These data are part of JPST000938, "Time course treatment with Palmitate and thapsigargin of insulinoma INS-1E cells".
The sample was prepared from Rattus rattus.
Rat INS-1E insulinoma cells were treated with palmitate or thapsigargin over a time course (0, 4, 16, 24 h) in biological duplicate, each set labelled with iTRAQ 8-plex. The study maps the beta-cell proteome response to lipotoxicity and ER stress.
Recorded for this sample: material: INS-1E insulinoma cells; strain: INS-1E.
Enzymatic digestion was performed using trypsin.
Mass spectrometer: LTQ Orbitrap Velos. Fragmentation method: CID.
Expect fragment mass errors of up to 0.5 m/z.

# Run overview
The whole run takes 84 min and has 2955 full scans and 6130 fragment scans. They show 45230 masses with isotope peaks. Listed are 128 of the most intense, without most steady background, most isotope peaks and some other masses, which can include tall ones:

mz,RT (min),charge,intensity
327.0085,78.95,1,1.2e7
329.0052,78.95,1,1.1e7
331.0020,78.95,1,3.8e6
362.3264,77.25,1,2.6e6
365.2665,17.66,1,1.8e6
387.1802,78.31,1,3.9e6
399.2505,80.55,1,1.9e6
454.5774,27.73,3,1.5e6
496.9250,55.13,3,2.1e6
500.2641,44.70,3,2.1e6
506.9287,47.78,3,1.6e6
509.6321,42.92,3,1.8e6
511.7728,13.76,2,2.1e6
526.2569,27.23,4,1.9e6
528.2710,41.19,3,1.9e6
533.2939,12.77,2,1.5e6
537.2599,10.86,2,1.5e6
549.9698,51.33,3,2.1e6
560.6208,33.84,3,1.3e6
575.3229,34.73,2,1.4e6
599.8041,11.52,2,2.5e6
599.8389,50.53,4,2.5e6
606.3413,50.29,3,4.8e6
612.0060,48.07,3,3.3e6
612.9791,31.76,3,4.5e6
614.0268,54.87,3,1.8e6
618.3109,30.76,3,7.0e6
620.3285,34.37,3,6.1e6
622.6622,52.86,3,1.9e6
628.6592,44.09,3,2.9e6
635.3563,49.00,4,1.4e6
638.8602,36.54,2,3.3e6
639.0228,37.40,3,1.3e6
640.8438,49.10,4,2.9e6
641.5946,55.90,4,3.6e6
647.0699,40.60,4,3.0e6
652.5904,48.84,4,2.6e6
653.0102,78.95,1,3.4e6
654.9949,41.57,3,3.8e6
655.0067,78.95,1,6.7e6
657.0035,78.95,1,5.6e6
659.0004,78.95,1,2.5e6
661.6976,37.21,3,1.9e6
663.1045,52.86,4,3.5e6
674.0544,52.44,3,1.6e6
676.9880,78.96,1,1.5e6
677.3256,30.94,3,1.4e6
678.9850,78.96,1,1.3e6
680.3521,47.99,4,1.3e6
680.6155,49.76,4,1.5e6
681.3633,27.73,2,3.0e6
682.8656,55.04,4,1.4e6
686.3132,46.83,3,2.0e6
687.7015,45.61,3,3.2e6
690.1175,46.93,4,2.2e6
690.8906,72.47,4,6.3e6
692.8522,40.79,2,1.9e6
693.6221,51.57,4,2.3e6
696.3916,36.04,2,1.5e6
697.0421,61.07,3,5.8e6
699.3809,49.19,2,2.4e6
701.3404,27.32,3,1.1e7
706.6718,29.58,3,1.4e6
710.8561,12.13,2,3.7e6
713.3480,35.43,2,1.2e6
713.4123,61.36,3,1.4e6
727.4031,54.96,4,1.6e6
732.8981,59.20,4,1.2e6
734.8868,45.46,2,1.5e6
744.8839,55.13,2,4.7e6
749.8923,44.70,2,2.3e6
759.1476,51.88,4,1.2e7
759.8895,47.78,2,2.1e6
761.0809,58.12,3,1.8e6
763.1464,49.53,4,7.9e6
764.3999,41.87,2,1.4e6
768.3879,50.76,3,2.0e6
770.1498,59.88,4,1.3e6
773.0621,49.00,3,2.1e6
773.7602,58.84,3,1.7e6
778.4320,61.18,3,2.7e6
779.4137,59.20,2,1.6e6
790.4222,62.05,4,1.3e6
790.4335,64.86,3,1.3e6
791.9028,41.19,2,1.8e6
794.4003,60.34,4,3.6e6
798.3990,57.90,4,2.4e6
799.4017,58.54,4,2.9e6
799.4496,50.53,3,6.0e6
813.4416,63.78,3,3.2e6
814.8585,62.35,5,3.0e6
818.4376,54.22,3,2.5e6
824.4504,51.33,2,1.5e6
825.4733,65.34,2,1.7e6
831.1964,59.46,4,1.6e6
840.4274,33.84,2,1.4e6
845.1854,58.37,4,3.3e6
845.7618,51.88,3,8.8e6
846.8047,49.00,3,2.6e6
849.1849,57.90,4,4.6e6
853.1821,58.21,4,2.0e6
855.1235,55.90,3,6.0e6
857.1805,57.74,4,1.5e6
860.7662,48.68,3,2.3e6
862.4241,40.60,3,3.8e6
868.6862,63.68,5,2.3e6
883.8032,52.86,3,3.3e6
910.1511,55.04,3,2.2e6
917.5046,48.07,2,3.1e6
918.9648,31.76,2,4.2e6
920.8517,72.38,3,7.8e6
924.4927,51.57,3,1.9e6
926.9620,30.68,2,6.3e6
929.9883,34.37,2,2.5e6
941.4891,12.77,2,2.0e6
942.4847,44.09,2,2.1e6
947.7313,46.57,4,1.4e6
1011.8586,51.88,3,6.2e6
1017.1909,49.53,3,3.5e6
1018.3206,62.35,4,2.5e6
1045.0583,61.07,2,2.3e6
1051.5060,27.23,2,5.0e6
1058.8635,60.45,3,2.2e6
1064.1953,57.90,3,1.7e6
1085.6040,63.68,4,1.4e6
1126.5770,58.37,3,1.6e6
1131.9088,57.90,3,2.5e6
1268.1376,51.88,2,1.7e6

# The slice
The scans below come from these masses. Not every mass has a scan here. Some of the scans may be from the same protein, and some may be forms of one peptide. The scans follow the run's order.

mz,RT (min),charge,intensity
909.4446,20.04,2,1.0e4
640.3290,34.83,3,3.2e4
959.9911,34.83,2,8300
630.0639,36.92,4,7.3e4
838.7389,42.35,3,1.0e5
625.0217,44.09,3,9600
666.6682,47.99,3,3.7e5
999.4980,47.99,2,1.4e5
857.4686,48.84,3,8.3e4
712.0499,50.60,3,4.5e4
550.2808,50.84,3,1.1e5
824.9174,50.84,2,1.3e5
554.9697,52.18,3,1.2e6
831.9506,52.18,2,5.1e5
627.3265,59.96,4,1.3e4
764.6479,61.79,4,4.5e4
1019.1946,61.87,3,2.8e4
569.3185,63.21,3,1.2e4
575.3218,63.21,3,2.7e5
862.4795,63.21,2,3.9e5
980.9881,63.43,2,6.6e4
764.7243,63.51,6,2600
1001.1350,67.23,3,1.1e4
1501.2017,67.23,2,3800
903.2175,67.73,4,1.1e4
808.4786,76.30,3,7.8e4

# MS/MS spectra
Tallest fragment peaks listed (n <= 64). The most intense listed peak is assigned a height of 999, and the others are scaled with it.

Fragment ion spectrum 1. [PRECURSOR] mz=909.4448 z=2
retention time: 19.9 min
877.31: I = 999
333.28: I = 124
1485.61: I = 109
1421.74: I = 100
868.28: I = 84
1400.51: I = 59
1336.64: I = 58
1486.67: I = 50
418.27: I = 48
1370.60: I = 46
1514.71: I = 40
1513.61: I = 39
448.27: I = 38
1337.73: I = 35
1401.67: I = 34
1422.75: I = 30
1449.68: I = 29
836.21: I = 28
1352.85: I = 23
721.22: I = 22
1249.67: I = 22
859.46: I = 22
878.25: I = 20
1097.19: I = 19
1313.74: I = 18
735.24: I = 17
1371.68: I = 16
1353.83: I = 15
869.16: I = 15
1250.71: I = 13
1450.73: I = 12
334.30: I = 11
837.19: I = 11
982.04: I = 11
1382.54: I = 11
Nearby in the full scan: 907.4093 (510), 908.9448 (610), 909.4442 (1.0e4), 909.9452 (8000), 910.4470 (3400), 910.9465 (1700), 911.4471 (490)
Peptide call: (itraq8)-LSSEM(ox)NTSTVN(deam)SAR
Conf.: very high
Other candidates: none close
Fragment matches:
mz,ion
333.28,y3+
1485.61,b11+
868.28,b5+
1400.51,y13+
1486.67,b11+ isotope
418.27,b1+
1370.60,b10+
448.27,y4+
1401.67,y13+ isotope
836.21,y8+
721.22,b4+
1371.68,b10+ isotope
869.16,b5+ isotope
837.19,y8+ isotope
1382.54,y13-H2O+

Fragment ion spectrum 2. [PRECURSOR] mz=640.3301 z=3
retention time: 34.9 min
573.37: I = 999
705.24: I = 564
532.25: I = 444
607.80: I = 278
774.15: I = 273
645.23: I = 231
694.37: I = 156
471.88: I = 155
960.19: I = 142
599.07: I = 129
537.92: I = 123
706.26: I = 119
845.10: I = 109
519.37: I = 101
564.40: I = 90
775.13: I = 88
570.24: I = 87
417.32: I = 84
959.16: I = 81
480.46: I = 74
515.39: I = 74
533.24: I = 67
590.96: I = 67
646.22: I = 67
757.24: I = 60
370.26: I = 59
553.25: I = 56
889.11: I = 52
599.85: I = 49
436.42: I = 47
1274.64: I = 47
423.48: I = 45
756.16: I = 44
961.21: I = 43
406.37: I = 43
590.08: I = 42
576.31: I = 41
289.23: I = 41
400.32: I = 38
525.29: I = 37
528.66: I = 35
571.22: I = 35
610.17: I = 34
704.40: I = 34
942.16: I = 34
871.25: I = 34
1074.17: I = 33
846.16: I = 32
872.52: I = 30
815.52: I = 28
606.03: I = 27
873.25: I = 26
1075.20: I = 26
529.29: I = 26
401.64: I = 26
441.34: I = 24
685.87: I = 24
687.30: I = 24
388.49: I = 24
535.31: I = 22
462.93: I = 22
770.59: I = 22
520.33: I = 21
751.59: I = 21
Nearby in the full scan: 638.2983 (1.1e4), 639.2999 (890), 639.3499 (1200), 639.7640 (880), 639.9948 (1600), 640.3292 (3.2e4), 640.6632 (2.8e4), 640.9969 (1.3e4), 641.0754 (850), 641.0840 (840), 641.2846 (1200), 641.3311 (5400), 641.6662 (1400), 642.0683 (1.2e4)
Peptide call: (itraq8)-TLGEPSANAEIDQNR
Conf.: very high
Other candidates: none close
Fragment matches:
mz,ion
573.37,b9++
705.24,b4+
532.25,y4+
607.80,y11++
774.15,y6+
645.23,y5+
694.37,b11++
471.88,b7-H2O++ or y8-NH3++
960.19,b7+
599.07,y11-H2O++ or y11-NH3++
537.92,b8++
706.26,b4+ isotope
845.10,y7+
519.37,b2+
564.40,b9-H2O++
775.13,y6+ isotope
417.32,y3+
959.16,y8+
533.24,y4+ isotope
646.22,y5+ isotope
1274.64,b10+
756.16,y6-H2O+
961.21,b7+ isotope
576.31,b3+
871.25,b6-H2O+
846.16,y7+ isotope
687.30,b4-H2O+
520.33,b2+ isotope

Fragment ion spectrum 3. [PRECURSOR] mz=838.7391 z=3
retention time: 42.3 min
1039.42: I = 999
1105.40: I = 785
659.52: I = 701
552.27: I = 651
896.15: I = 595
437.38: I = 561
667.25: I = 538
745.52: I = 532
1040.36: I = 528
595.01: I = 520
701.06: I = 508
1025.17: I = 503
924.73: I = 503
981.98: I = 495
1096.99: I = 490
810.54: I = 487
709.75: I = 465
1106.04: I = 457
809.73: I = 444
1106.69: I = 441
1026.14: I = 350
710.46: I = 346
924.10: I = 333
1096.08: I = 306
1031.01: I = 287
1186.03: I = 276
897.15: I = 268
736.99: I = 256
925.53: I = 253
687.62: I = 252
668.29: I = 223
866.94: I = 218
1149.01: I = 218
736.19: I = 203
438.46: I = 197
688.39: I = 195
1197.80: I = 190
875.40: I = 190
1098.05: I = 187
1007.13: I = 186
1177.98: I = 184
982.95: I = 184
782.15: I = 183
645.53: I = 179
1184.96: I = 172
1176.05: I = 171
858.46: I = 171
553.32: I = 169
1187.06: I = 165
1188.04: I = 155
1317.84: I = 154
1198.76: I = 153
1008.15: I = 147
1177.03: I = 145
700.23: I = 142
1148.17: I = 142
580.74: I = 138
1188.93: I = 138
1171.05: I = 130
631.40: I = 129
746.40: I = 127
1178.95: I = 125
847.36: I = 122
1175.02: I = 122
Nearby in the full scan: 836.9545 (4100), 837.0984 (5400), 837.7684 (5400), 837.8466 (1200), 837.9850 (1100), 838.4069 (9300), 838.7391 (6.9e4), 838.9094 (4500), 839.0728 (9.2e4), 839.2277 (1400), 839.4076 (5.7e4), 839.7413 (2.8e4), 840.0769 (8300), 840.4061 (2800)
Peptide call: (itraq8)-GIRPFPSEETAENDDDVYR
Conf.: very high
Other candidates: none close
Fragment matches:
mz,ion
1039.42,b16++
659.52,b9++
552.27,y4+
896.15,y7+
437.38,y3+
667.25,y5+
745.52,b11++
595.01,b8++
1025.17,y8+
924.73,b14++
981.98,b15++
709.75,b10++
809.73,b12++
1026.14,y8+ isotope
897.15,y7+ isotope
668.29,y5+ isotope
866.94,b13++
438.46,y3+ isotope
875.40,b5+
782.15,y6+
553.32,y4+ isotope
631.40,b3+

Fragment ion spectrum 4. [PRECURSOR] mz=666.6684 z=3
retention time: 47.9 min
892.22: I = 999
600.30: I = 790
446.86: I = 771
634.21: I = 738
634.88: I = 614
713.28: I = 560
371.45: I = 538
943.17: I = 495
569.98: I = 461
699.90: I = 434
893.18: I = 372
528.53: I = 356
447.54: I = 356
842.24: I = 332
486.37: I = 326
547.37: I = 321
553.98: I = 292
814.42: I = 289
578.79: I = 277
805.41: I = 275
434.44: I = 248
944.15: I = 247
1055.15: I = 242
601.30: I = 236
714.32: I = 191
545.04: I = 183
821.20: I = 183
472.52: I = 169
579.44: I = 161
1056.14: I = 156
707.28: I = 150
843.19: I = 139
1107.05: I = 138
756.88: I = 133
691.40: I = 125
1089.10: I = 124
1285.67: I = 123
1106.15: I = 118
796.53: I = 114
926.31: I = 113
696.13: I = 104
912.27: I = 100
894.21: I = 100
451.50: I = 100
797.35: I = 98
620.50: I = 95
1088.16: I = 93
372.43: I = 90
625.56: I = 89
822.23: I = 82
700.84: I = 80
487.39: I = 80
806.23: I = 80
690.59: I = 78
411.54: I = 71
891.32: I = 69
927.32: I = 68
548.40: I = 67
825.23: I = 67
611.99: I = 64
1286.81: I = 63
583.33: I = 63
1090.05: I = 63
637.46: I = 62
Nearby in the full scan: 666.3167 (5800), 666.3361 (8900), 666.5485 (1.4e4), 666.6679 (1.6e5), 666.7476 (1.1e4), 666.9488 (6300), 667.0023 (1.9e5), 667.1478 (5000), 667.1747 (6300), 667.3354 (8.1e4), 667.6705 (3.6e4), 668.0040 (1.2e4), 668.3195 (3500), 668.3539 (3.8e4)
Peptide call: (itraq8)-EIC(cam)NAYTELNDPVR
Conf.: very high
Other candidates: none close
Fragment matches:
mz,ion
892.22,b5+
600.30,y5+
446.86,b5++
634.21,b8-H2O++
713.28,y6+
371.45,y3+
569.98,b7-H2O++
699.90,b9++
893.18,b5+ isotope
842.24,y7+
486.37,y4+
547.37,b2+
553.98,y9++
814.42,b11++
578.79,b7++
805.41,b11-H2O++
601.30,y5+ isotope
714.32,y6+ isotope
821.20,b4+
472.52,y8++
707.28,b3+
843.19,y7+ isotope
756.88,b10++
1285.67,b8+
912.27,b13++
372.43,y3+ isotope
822.23,b4+ isotope
487.39,y4+ isotope
548.40,b2+ isotope
1286.81,b8+ isotope
583.33,y5-NH3+
637.46,y11-H2O++

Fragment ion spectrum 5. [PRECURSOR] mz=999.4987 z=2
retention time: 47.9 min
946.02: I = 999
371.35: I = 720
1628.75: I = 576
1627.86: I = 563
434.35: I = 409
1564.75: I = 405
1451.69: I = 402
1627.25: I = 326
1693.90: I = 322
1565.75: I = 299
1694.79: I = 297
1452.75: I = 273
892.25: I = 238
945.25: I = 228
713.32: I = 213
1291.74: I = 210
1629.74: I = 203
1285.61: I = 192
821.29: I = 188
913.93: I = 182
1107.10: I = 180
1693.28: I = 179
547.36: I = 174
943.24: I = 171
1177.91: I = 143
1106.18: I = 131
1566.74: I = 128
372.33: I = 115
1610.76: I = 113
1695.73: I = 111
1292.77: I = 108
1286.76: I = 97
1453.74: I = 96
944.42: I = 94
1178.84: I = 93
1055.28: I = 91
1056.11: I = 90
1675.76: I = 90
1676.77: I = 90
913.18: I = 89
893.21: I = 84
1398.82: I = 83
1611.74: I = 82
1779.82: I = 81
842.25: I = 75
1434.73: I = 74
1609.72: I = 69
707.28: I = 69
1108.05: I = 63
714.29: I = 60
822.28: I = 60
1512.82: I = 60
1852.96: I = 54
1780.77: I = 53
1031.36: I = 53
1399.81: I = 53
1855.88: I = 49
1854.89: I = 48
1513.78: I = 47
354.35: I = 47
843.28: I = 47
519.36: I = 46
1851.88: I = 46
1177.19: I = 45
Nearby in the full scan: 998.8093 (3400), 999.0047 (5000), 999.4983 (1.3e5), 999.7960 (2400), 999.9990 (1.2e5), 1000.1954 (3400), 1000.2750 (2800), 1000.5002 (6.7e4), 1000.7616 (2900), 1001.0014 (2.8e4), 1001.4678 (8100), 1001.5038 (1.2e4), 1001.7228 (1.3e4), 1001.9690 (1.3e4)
The same neutral mass as scan 4, at another charge and at about the same time. The peaks in common include that scan's b2+, b3+, b4+, b5+, b8+, y3+, y6+ and y7+.
Peptide call: (itraq8)-EIC(cam)NAYTELNDPVR
Conf.: very high
Other candidates: none close
Fragment matches:
mz,ion
371.35,y3+
1628.75,b11+ isotope
1627.86,b11+
434.35,b1+
1564.75,y13+
1451.69,y12+
1565.75,y13+ isotope
1452.75,y12+ isotope
892.25,b5+
713.32,y6+
1291.74,y11+
1285.61,b8+
821.29,b4+
547.36,b2+
372.33,y3+ isotope
1610.76,b11-NH3+
1292.77,y11+ isotope
1286.76,b8+ isotope
1055.28,b6+
893.21,b5+ isotope
1398.82,b9+
1611.74,b11-NH3+ isotope
842.25,y7+
1434.73,y12-NH3+
1609.72,b11-H2O+
707.28,b3+
714.29,y6+ isotope
822.28,b4+ isotope
1512.82,b10+
1399.81,b9+ isotope
1513.78,b10+ isotope
354.35,y3-NH3+
843.28,y7+ isotope
519.36,a2+

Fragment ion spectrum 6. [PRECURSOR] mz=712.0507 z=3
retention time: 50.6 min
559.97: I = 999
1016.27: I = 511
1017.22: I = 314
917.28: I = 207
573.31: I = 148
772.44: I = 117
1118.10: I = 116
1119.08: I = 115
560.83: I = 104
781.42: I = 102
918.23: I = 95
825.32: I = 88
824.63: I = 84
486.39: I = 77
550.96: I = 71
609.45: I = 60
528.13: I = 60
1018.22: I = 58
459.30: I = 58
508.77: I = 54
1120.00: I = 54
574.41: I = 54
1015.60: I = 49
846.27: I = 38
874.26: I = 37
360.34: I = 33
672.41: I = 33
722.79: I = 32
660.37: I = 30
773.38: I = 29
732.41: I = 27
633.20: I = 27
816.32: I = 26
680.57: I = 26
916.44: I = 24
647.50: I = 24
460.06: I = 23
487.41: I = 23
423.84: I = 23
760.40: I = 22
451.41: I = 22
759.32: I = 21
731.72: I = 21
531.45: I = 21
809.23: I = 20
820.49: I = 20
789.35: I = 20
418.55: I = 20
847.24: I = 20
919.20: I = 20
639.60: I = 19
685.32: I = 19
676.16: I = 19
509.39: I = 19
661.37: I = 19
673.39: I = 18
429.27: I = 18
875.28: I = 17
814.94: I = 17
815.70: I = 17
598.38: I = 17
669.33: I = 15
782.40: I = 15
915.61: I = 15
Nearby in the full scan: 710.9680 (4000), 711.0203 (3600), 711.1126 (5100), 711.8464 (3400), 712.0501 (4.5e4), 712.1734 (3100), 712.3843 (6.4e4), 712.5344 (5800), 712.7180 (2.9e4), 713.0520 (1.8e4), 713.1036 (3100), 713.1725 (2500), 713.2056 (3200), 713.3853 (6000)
Peptide call: (itraq8)-LLEEGAVPM(ox)DSVSPTLR
Conf.: very high
Other candidates: none close
Fragment matches:
mz,ion
559.97,y10++
1016.27,b7+
1017.22,b7+ isotope
917.28,b6+
573.31,y5+
772.44,b12-H2O++
1118.10,y10+
781.42,b12++
918.23,b6+ isotope
825.32,b13++
574.41,y5+ isotope
846.27,b5+
874.26,y8+
672.41,y6+
660.37,b3+
759.32,y7+
731.72,b11++
789.35,b4+
847.24,b5+ isotope
673.39,y6+ isotope
875.28,y8+ isotope

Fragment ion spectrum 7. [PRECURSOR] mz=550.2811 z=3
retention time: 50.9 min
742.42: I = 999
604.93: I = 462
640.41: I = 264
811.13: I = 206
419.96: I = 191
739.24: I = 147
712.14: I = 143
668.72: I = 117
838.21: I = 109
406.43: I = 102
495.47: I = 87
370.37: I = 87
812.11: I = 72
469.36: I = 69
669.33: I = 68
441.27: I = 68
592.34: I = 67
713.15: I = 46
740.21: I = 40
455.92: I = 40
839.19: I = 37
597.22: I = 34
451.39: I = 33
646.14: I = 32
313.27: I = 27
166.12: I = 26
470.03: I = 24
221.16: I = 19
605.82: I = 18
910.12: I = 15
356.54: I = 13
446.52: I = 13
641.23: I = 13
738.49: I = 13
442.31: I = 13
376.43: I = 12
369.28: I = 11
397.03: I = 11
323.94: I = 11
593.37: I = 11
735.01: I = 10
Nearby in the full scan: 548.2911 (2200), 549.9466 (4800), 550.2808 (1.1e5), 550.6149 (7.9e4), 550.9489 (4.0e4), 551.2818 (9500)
Peptide call: (itraq8)-ATDFVVDRAGM(ox)F
Conf.: very high
Other candidates: none close
Fragment matches:
mz,ion
742.42,b11++
604.93,b8++
640.41,b9++
811.13,y7+
419.96,b5++
739.24,b4+
712.14,y6+
668.72,b10++
838.21,b5+
406.43,y7++
370.37,b4++ or y3+
812.11,y7+ isotope
469.36,b6++
441.27,y4+
592.34,b3+
713.15,y6+ isotope
740.21,b4+ isotope
455.92,y8++
839.19,b5+ isotope
597.22,y5+
313.27,y2+
166.12,y1+
442.31,y4+ isotope
593.37,b3+ isotope

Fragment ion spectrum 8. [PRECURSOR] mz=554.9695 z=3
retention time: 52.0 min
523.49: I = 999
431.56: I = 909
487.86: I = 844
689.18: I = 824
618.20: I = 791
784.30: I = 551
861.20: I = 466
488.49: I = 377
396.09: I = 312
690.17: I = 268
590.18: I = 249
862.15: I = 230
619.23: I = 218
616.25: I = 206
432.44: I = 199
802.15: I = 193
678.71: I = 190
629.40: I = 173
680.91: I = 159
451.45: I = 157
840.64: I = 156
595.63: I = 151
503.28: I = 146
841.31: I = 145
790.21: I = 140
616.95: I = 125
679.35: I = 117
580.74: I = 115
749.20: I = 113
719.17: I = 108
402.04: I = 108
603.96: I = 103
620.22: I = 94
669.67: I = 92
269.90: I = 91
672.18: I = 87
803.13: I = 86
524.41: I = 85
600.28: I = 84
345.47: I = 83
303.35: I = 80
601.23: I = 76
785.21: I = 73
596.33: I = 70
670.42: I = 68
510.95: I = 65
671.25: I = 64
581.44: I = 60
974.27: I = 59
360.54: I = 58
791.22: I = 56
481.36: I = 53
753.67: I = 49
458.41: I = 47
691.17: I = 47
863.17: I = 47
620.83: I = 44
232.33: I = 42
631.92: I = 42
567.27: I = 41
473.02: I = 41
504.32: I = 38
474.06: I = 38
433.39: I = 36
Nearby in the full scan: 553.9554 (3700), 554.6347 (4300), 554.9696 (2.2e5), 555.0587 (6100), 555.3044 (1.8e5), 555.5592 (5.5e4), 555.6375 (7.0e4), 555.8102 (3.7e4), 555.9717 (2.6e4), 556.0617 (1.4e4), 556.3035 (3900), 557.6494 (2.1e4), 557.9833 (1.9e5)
Peptide call: (itraq8)-ATLEAAIADAEQR
Conf.: very high
Other candidates: none close
Fragment matches:
mz,ion
523.49,b8++
431.56,b6++
487.86,b7++
689.18,y6+
618.20,y5+
861.20,b6+
690.17,y6+ isotope
590.18,b3+
862.15,b6+ isotope
619.23,y5+ isotope
616.25,b10++
802.15,y7+
680.91,b11++
503.28,y4+
790.21,b5+
580.74,b9++
719.17,b4+
402.04,y7++
803.13,y7+ isotope
345.47,y6++
974.27,b7+
791.22,b5+ isotope
504.32,y4+ isotope

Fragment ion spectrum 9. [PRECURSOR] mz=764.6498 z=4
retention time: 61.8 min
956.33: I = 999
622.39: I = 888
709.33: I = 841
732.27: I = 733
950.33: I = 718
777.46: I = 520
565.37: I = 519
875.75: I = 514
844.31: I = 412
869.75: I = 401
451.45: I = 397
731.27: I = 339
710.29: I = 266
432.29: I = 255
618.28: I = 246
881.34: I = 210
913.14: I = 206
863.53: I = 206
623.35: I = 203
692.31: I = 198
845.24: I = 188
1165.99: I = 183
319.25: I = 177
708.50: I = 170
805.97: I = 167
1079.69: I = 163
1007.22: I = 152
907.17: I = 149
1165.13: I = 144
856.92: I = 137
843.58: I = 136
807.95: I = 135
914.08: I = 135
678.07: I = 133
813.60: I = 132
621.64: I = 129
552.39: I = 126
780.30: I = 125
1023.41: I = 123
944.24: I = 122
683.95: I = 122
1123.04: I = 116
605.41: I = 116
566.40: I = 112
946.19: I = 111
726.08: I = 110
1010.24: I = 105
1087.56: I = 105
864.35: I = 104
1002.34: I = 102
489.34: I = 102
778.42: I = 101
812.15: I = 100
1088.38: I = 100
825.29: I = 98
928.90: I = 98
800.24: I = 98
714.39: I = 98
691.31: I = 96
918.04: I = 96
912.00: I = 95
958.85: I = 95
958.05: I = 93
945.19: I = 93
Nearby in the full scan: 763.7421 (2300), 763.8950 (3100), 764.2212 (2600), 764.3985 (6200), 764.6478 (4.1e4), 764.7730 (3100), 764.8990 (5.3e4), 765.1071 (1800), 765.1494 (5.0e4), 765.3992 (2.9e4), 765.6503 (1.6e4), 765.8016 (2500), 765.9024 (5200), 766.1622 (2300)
Peptide call: (ac)-M(ox)ELGELLYNK(itraq8)SEYIETASGNK(itraq8)
Conf.: very high
Other candidates: none close
Fragment matches:
mz,ion
956.33,y20+++
622.39,y3+
709.33,y4+
777.46,b10++
565.37,y2+
875.75,y18+++
844.31,b7+
451.45,y1+
731.27,b6+
710.29,y4+ isotope
432.29,b3+
618.28,b5+
881.34,y6+
863.53,y6-H2O+
623.35,y3+ isotope
845.24,b7+ isotope
319.25,b2+
708.50,y10++
780.30,y5+
1023.41,b14++
683.95,y13+++
605.41,y3-NH3+
566.40,y2+ isotope
864.35,y6-H2O+ isotope
489.34,b4+

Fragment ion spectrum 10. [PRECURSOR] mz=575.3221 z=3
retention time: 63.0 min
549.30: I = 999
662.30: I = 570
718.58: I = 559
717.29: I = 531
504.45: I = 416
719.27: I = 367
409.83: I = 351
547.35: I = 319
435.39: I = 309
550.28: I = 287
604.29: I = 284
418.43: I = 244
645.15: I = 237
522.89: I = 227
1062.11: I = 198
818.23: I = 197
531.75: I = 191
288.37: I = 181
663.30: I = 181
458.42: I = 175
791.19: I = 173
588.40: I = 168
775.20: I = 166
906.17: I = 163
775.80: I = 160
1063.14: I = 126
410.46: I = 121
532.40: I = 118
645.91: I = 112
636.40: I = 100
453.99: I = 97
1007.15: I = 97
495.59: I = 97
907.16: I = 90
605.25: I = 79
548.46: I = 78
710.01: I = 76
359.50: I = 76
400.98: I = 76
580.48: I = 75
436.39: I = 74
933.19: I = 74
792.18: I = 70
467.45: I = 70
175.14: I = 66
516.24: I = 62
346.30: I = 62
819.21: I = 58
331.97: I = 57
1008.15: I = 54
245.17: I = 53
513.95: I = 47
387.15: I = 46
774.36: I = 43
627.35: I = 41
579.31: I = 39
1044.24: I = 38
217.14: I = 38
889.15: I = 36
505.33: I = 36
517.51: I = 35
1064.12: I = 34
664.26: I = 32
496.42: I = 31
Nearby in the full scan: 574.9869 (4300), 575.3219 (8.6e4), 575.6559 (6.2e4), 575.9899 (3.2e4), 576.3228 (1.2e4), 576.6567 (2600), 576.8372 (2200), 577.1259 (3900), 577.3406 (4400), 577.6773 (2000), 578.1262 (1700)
Peptide call: (itraq8)-LEGLTDEINFLR
Conf.: very high
Other candidates: none close
Fragment matches:
mz,ion
549.30,y4+
662.30,y5+
718.58,b10++
717.29,b4+
504.45,y8++
409.83,b5++
547.35,b2+
435.39,y3+
550.28,y4+ isotope
604.29,b3+
522.89,b7-H2O++
818.23,b5+
531.75,b7++
288.37,y2+
663.30,y5+ isotope
458.42,b6-H2O++
791.19,y6+
588.40,b8++
775.20,b11++
906.17,y7+
636.40,b9-H2O++
453.99,y7++
907.16,y7+ isotope
605.25,b3+ isotope
548.46,b2+ isotope
436.39,y3+ isotope
792.18,y6+ isotope
467.45,b6++
175.14,y1+
819.21,b5+ isotope
774.36,y6-NH3+
579.31,b8-H2O++

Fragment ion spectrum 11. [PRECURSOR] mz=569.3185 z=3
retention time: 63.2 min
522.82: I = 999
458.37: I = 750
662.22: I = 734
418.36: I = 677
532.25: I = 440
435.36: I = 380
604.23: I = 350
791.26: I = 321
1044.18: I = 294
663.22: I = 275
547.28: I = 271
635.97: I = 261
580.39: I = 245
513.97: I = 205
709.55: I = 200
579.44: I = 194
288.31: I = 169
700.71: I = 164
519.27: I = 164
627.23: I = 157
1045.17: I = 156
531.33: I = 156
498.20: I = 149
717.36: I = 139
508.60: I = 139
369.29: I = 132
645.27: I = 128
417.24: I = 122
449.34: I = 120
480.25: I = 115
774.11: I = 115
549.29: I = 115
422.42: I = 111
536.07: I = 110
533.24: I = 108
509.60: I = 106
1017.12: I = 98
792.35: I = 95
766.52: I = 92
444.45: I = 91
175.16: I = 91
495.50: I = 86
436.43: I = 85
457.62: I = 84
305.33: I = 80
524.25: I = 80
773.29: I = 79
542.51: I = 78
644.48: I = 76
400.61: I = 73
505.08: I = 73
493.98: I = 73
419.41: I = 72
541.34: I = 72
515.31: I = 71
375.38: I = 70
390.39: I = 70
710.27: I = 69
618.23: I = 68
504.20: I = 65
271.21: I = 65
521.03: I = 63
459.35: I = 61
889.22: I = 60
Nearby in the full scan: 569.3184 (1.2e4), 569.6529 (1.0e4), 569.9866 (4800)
Relative to scan 10, the neutral mass is about 18.01 Da lighter. Shared peaks include scan 10's b3+, b4+, y1+, y2+, y3+, y4+, y5+ and y6+. Moved by the same mass, divided by the ion's charge: that scan's b6++ to 458.37, b7++ to 522.82, b8++ to 579.44, b11++ to 766.52, y8++ to 495.50.
Peptide call: (itraq8)-LEGLT(-h2o)DEINFLR
Conf.: moderate
Other candidates: (itraq8)-LEGLTD(-h2o)EINFLR - very low
Fragment matches (top candidate):
mz,ion
522.82,b7++
458.37,b6++
662.22,y5+
418.36,b1+
532.25,y4-NH3+
435.36,y3+
604.23,b3+
791.26,y6+
663.22,y5+ isotope
547.28,b2+
580.39,y10++
513.97,b7-H2O++
579.44,b8++
288.31,y2+
519.27,a2+
627.23,b9-H2O++
717.36,b4+
645.27,y5-NH3+ or y11++
417.24,y3-H2O+
449.34,b6-H2O++
549.29,y4+
533.24,y4-NH3+ isotope
792.35,y6+ isotope
766.52,b11++
175.16,y1+
495.50,y8++
436.43,y3+ isotope
773.29,y6-H2O+
419.41,b1+ isotope
390.39,a1+
271.21,y2-NH3+

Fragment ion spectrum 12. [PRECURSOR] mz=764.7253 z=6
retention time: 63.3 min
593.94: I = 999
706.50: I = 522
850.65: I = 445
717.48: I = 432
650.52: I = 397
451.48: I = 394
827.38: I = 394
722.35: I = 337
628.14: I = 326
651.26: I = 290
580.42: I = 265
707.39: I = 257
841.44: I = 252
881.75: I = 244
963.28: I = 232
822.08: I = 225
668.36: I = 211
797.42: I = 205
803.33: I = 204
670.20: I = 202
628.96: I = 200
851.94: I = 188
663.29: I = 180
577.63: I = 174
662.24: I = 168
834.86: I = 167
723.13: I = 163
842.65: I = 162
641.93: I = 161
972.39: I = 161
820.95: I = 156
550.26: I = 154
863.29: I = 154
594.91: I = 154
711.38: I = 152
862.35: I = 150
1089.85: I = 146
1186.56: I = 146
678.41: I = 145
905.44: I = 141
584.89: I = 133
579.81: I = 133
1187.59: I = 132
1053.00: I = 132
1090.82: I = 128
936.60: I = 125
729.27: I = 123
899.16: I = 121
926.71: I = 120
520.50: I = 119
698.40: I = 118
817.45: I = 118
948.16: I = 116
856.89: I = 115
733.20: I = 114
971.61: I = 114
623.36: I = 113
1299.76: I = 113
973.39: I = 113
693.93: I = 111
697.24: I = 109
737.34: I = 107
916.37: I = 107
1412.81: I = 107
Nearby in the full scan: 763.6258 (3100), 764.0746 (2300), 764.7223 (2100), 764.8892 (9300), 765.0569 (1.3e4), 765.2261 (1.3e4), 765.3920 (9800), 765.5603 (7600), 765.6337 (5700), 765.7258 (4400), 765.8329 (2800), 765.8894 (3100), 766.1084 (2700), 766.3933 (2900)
Peptide call: (itraq8)-SGTIFDNFLITN(deam)DEAYAEEFGNETWGVTK(itraq8)AAEK(itraq8) as its M+2 isotope
Conf.: low
Other candidates: (itraq8)-SGTIFDNFLITNDEAYAEEFGNETWGVTK(itraq8)AAEK(itraq8) as its M+3 isotope - very low; (itraq8)-SGTIFDNFLITNDEAYAEEFGN(deam)ETWGVTK(itraq8)AAEK(itraq8) as its M+2 isotope - very low
Fragment matches (top candidate):
mz,ion
593.94,b8++
706.50,y8++
650.52,b9++
451.48,y1+
722.35,y4+
651.26,y3+
580.42,y2+
663.29,b4+
550.26,b3+
1089.85,b17++
1186.56,b8+
1187.59,b8+ isotope
971.61,y12++
1299.76,b9+
1412.81,b10+

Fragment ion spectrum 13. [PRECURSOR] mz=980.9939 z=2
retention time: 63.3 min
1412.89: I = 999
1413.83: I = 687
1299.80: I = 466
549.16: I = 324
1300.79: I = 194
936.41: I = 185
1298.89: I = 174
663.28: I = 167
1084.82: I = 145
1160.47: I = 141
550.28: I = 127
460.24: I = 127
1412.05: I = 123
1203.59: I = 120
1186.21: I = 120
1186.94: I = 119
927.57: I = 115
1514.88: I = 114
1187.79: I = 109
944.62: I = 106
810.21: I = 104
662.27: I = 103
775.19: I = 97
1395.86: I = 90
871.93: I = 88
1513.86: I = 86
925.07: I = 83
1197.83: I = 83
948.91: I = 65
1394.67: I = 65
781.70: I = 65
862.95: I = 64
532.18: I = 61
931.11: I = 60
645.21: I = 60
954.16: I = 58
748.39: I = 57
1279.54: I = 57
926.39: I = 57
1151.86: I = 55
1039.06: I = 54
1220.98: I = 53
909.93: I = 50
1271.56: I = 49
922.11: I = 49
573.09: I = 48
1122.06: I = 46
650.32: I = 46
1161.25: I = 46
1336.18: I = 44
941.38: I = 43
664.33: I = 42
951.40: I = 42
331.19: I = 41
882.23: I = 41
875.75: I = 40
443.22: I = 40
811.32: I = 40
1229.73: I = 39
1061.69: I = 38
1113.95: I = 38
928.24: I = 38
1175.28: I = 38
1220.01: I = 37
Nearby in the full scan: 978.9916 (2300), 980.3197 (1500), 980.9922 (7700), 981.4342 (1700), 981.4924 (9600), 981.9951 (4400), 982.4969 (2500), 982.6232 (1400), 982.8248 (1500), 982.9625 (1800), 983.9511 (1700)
Peptide call: (itraq8)-SGTIFDNFLITNDEA
Conf.: very high
Other candidates: none close
Fragment matches:
mz,ion
1412.89,b10+
1413.83,b10+ isotope
1299.80,b9+
549.16,y5+
1300.79,b9+ isotope
663.28,b4+
810.21,b5+
662.27,y6+
775.19,y7+
1395.86,b10-NH3+
1513.86,b11+
1271.56,a9+
664.33,b4+ isotope
811.32,b5+ isotope

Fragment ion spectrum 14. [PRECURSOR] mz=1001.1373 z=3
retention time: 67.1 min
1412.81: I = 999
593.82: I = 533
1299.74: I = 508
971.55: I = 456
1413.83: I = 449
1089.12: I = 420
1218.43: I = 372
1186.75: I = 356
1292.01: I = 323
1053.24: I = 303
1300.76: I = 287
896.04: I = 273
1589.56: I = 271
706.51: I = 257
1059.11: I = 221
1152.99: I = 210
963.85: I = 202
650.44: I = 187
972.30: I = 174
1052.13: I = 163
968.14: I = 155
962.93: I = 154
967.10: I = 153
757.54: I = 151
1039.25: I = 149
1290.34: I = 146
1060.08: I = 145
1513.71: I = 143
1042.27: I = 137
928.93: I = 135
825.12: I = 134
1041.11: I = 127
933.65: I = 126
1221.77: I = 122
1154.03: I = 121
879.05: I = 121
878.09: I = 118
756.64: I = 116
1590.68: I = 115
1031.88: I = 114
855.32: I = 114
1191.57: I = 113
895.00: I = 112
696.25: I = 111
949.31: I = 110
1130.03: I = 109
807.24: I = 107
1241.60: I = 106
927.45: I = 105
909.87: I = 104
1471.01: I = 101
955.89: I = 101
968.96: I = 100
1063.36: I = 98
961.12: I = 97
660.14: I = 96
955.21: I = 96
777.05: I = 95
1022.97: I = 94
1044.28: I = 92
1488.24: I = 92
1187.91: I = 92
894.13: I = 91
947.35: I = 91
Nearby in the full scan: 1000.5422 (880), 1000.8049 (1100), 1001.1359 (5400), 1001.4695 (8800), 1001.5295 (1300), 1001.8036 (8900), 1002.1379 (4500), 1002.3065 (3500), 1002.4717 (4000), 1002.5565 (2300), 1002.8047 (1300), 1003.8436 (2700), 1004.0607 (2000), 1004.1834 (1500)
Against scan 13, the neutral mass is about 1040.42 Da heavier. Recurring here: that scan's b9+, b10+ and b11+. Moved by the same mass: scan 13's y5+ to 1589.56 (y14+ here).
Peptide call: (itraq8)-SGTIFDNFLITNDEAYAEEFGNET
Conf.: high
Other candidates: none close
Fragment matches:
mz,ion
1412.81,b10+
593.82,b8++
1299.74,b9+
1413.83,b10+ isotope
1089.12,b17++
1218.43,b19++
1186.75,b8+
1292.01,b20++
1053.24,b16++
1300.76,b9+ isotope
1589.56,y14+
962.93,b15-H2O++
1513.71,b11+
1042.27,y9-NH3+
825.12,y7+
1590.68,y14+ isotope
696.25,y6+
807.24,y7-H2O+
927.45,b14-H2O++
1187.91,b8+ isotope

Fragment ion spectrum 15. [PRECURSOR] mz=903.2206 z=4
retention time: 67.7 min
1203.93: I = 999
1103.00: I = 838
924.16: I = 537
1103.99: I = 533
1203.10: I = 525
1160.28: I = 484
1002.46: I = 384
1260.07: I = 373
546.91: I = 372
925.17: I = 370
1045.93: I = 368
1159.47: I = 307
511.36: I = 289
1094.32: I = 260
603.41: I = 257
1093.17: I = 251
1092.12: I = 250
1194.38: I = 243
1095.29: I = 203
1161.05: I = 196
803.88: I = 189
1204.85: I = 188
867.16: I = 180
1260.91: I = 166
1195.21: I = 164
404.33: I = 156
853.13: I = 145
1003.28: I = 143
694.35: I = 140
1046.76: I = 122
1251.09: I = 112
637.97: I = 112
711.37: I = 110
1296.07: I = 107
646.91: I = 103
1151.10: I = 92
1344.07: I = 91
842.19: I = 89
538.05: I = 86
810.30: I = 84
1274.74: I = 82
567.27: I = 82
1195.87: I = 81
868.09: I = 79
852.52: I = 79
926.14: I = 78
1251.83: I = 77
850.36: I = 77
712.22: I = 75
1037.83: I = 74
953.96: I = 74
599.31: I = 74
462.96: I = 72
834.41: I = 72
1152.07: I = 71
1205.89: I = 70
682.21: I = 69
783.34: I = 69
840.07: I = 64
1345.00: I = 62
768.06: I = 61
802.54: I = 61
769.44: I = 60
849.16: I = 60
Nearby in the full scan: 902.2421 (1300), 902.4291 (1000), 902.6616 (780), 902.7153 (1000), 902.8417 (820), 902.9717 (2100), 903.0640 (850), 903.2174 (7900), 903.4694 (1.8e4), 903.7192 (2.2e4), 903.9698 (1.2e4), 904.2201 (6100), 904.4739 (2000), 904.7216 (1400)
Peptide call: (itraq8)-VYDQGGPALSLNSGELGLLGDLTHDAIFNYR
Conf.: very high
Other candidates: none close
Fragment matches:
mz,ion
1103.00,y20++
924.16,b6+
1203.10,y22++
1002.46,y18++
1260.07,y23++
925.17,b6+ isotope
1045.93,y19++
1159.47,y21++
803.88,b13++
867.16,b5+
853.13,y15++
711.37,y12++
1344.07,y25++
810.30,b4+
567.27,b2+
868.09,b5+ isotope
682.21,b3+
783.34,y6+
840.07,y23+++
849.16,b5-H2O+

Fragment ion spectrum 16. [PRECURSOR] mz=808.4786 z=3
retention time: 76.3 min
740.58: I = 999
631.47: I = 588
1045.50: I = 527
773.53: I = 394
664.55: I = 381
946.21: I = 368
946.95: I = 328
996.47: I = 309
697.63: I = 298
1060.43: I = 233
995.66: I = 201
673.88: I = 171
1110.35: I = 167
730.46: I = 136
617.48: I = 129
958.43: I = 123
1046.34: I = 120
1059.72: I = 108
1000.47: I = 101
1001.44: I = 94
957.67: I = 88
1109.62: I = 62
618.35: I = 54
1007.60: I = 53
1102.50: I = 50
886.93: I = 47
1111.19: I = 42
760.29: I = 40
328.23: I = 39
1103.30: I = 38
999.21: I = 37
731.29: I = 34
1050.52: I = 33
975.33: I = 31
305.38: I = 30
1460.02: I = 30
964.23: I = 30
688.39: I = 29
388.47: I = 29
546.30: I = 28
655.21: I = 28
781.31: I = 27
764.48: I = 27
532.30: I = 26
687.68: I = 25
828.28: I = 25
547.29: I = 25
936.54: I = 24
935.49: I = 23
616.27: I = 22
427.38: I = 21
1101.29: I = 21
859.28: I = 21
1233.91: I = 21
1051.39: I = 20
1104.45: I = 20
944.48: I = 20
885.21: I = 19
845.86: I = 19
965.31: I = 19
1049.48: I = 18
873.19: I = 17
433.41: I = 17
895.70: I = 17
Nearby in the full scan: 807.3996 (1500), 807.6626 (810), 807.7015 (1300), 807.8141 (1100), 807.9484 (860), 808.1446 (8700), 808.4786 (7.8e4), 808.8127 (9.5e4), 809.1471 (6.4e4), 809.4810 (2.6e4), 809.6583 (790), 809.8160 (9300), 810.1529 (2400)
Peptide call: (itraq8)-ELAPLFEELIK(itraq8)VVEVS
Conf.: very high
Other candidates: none close
Fragment matches:
mz,ion
1045.50,b13++
946.21,b11++
996.47,b12++
995.66,y15++
673.88,b9++
1110.35,b14++
730.46,b10++
617.48,b8++
1059.72,y7-H2O+
957.67,b6-H2O+
1460.02,b10+
532.30,y5+
1101.29,b14-H2O++

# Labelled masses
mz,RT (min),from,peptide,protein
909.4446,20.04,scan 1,(itraq8)-LSSEM(ox)NTSTVN(deam)SAR,Lmnb1
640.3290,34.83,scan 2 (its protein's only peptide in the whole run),(itraq8)-TLGEPSANAEIDQNR,Rif1 (rests on one peptide)
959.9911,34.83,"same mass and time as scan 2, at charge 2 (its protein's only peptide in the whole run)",(itraq8)-TLGEPSANAEIDQNR,Rif1 (rests on one peptide)
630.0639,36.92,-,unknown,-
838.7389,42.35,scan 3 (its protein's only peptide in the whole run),(itraq8)-GIRPFPSEETAENDDDVYR,Vav2 (rests on one peptide)
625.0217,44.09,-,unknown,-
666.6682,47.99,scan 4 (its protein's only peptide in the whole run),(itraq8)-EIC(cam)NAYTELNDPVR,Kars1 (rests on one peptide)
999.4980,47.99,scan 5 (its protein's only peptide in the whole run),(itraq8)-EIC(cam)NAYTELNDPVR,Kars1 (rests on one peptide)
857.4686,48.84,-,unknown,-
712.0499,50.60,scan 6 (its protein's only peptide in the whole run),(itraq8)-LLEEGAVPM(ox)DSVSPTLR,Wdfy3 (rests on one peptide)
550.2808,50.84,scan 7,(itraq8)-ATDFVVDRAGM(ox)F,Idh2
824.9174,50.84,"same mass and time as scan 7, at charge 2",(itraq8)-ATDFVVDRAGM(ox)F,Idh2
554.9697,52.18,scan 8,(itraq8)-ATLEAAIADAEQR,Krt8 (or a close relative)
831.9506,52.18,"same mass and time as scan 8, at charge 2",(itraq8)-ATLEAAIADAEQR,Krt8 (or a close relative)
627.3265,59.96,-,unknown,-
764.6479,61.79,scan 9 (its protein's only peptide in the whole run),(ac)-M(ox)ELGELLYNK(itraq8)SEYIETASGNK(itraq8),Dctn5 (rests on one peptide)
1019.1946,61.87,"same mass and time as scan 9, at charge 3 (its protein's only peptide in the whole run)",(ac)-M(ox)ELGELLYNK(itraq8)SEYIETASGNK(itraq8),Dctn5 (rests on one peptide)
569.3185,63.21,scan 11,(itraq8)-LEGLT(-h2o)DEINFLR (site uncertain),Krt8 (or a close relative)
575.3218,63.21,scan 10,(itraq8)-LEGLTDEINFLR,Krt8 (or a close relative)
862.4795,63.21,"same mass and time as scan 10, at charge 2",(itraq8)-LEGLTDEINFLR,Krt8 (or a close relative)
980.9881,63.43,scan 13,(itraq8)-SGTIFDNFLITNDEA,Calr
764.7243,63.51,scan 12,(itraq8)-SGTIFDNFLITN(deam)DEAYAEEFGNETWGVTK(itraq8)AAEK(itraq8) as its M+2 isotope (uncertain),Calr
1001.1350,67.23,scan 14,(itraq8)-SGTIFDNFLITNDEAYAEEFGNET,Calr
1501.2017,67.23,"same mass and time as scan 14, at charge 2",(itraq8)-SGTIFDNFLITNDEAYAEEFGNET,Calr
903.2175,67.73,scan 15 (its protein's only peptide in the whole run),(itraq8)-VYDQGGPALSLNSGELGLLGDLTHDAIFNYR,Fv1 (rests on one peptide)
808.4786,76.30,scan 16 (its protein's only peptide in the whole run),(itraq8)-ELAPLFEELIK(itraq8)VVEVS,Lamtor3 (rests on one peptide)

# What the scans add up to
- Scans 8, 10 and 11: 2 peptides of Keratin, type II cytoskeletal 8 (Krt8, Q10758, Rattus norvegicus). These scans cover residues 214-225 and 329-341 of its 483 residues.
- Scans 12, 13 and 14: 3 peptides of Calreticulin (Calr, P18418, Rattus norvegicus). These scans cover residues 323-355 of its 416 residues.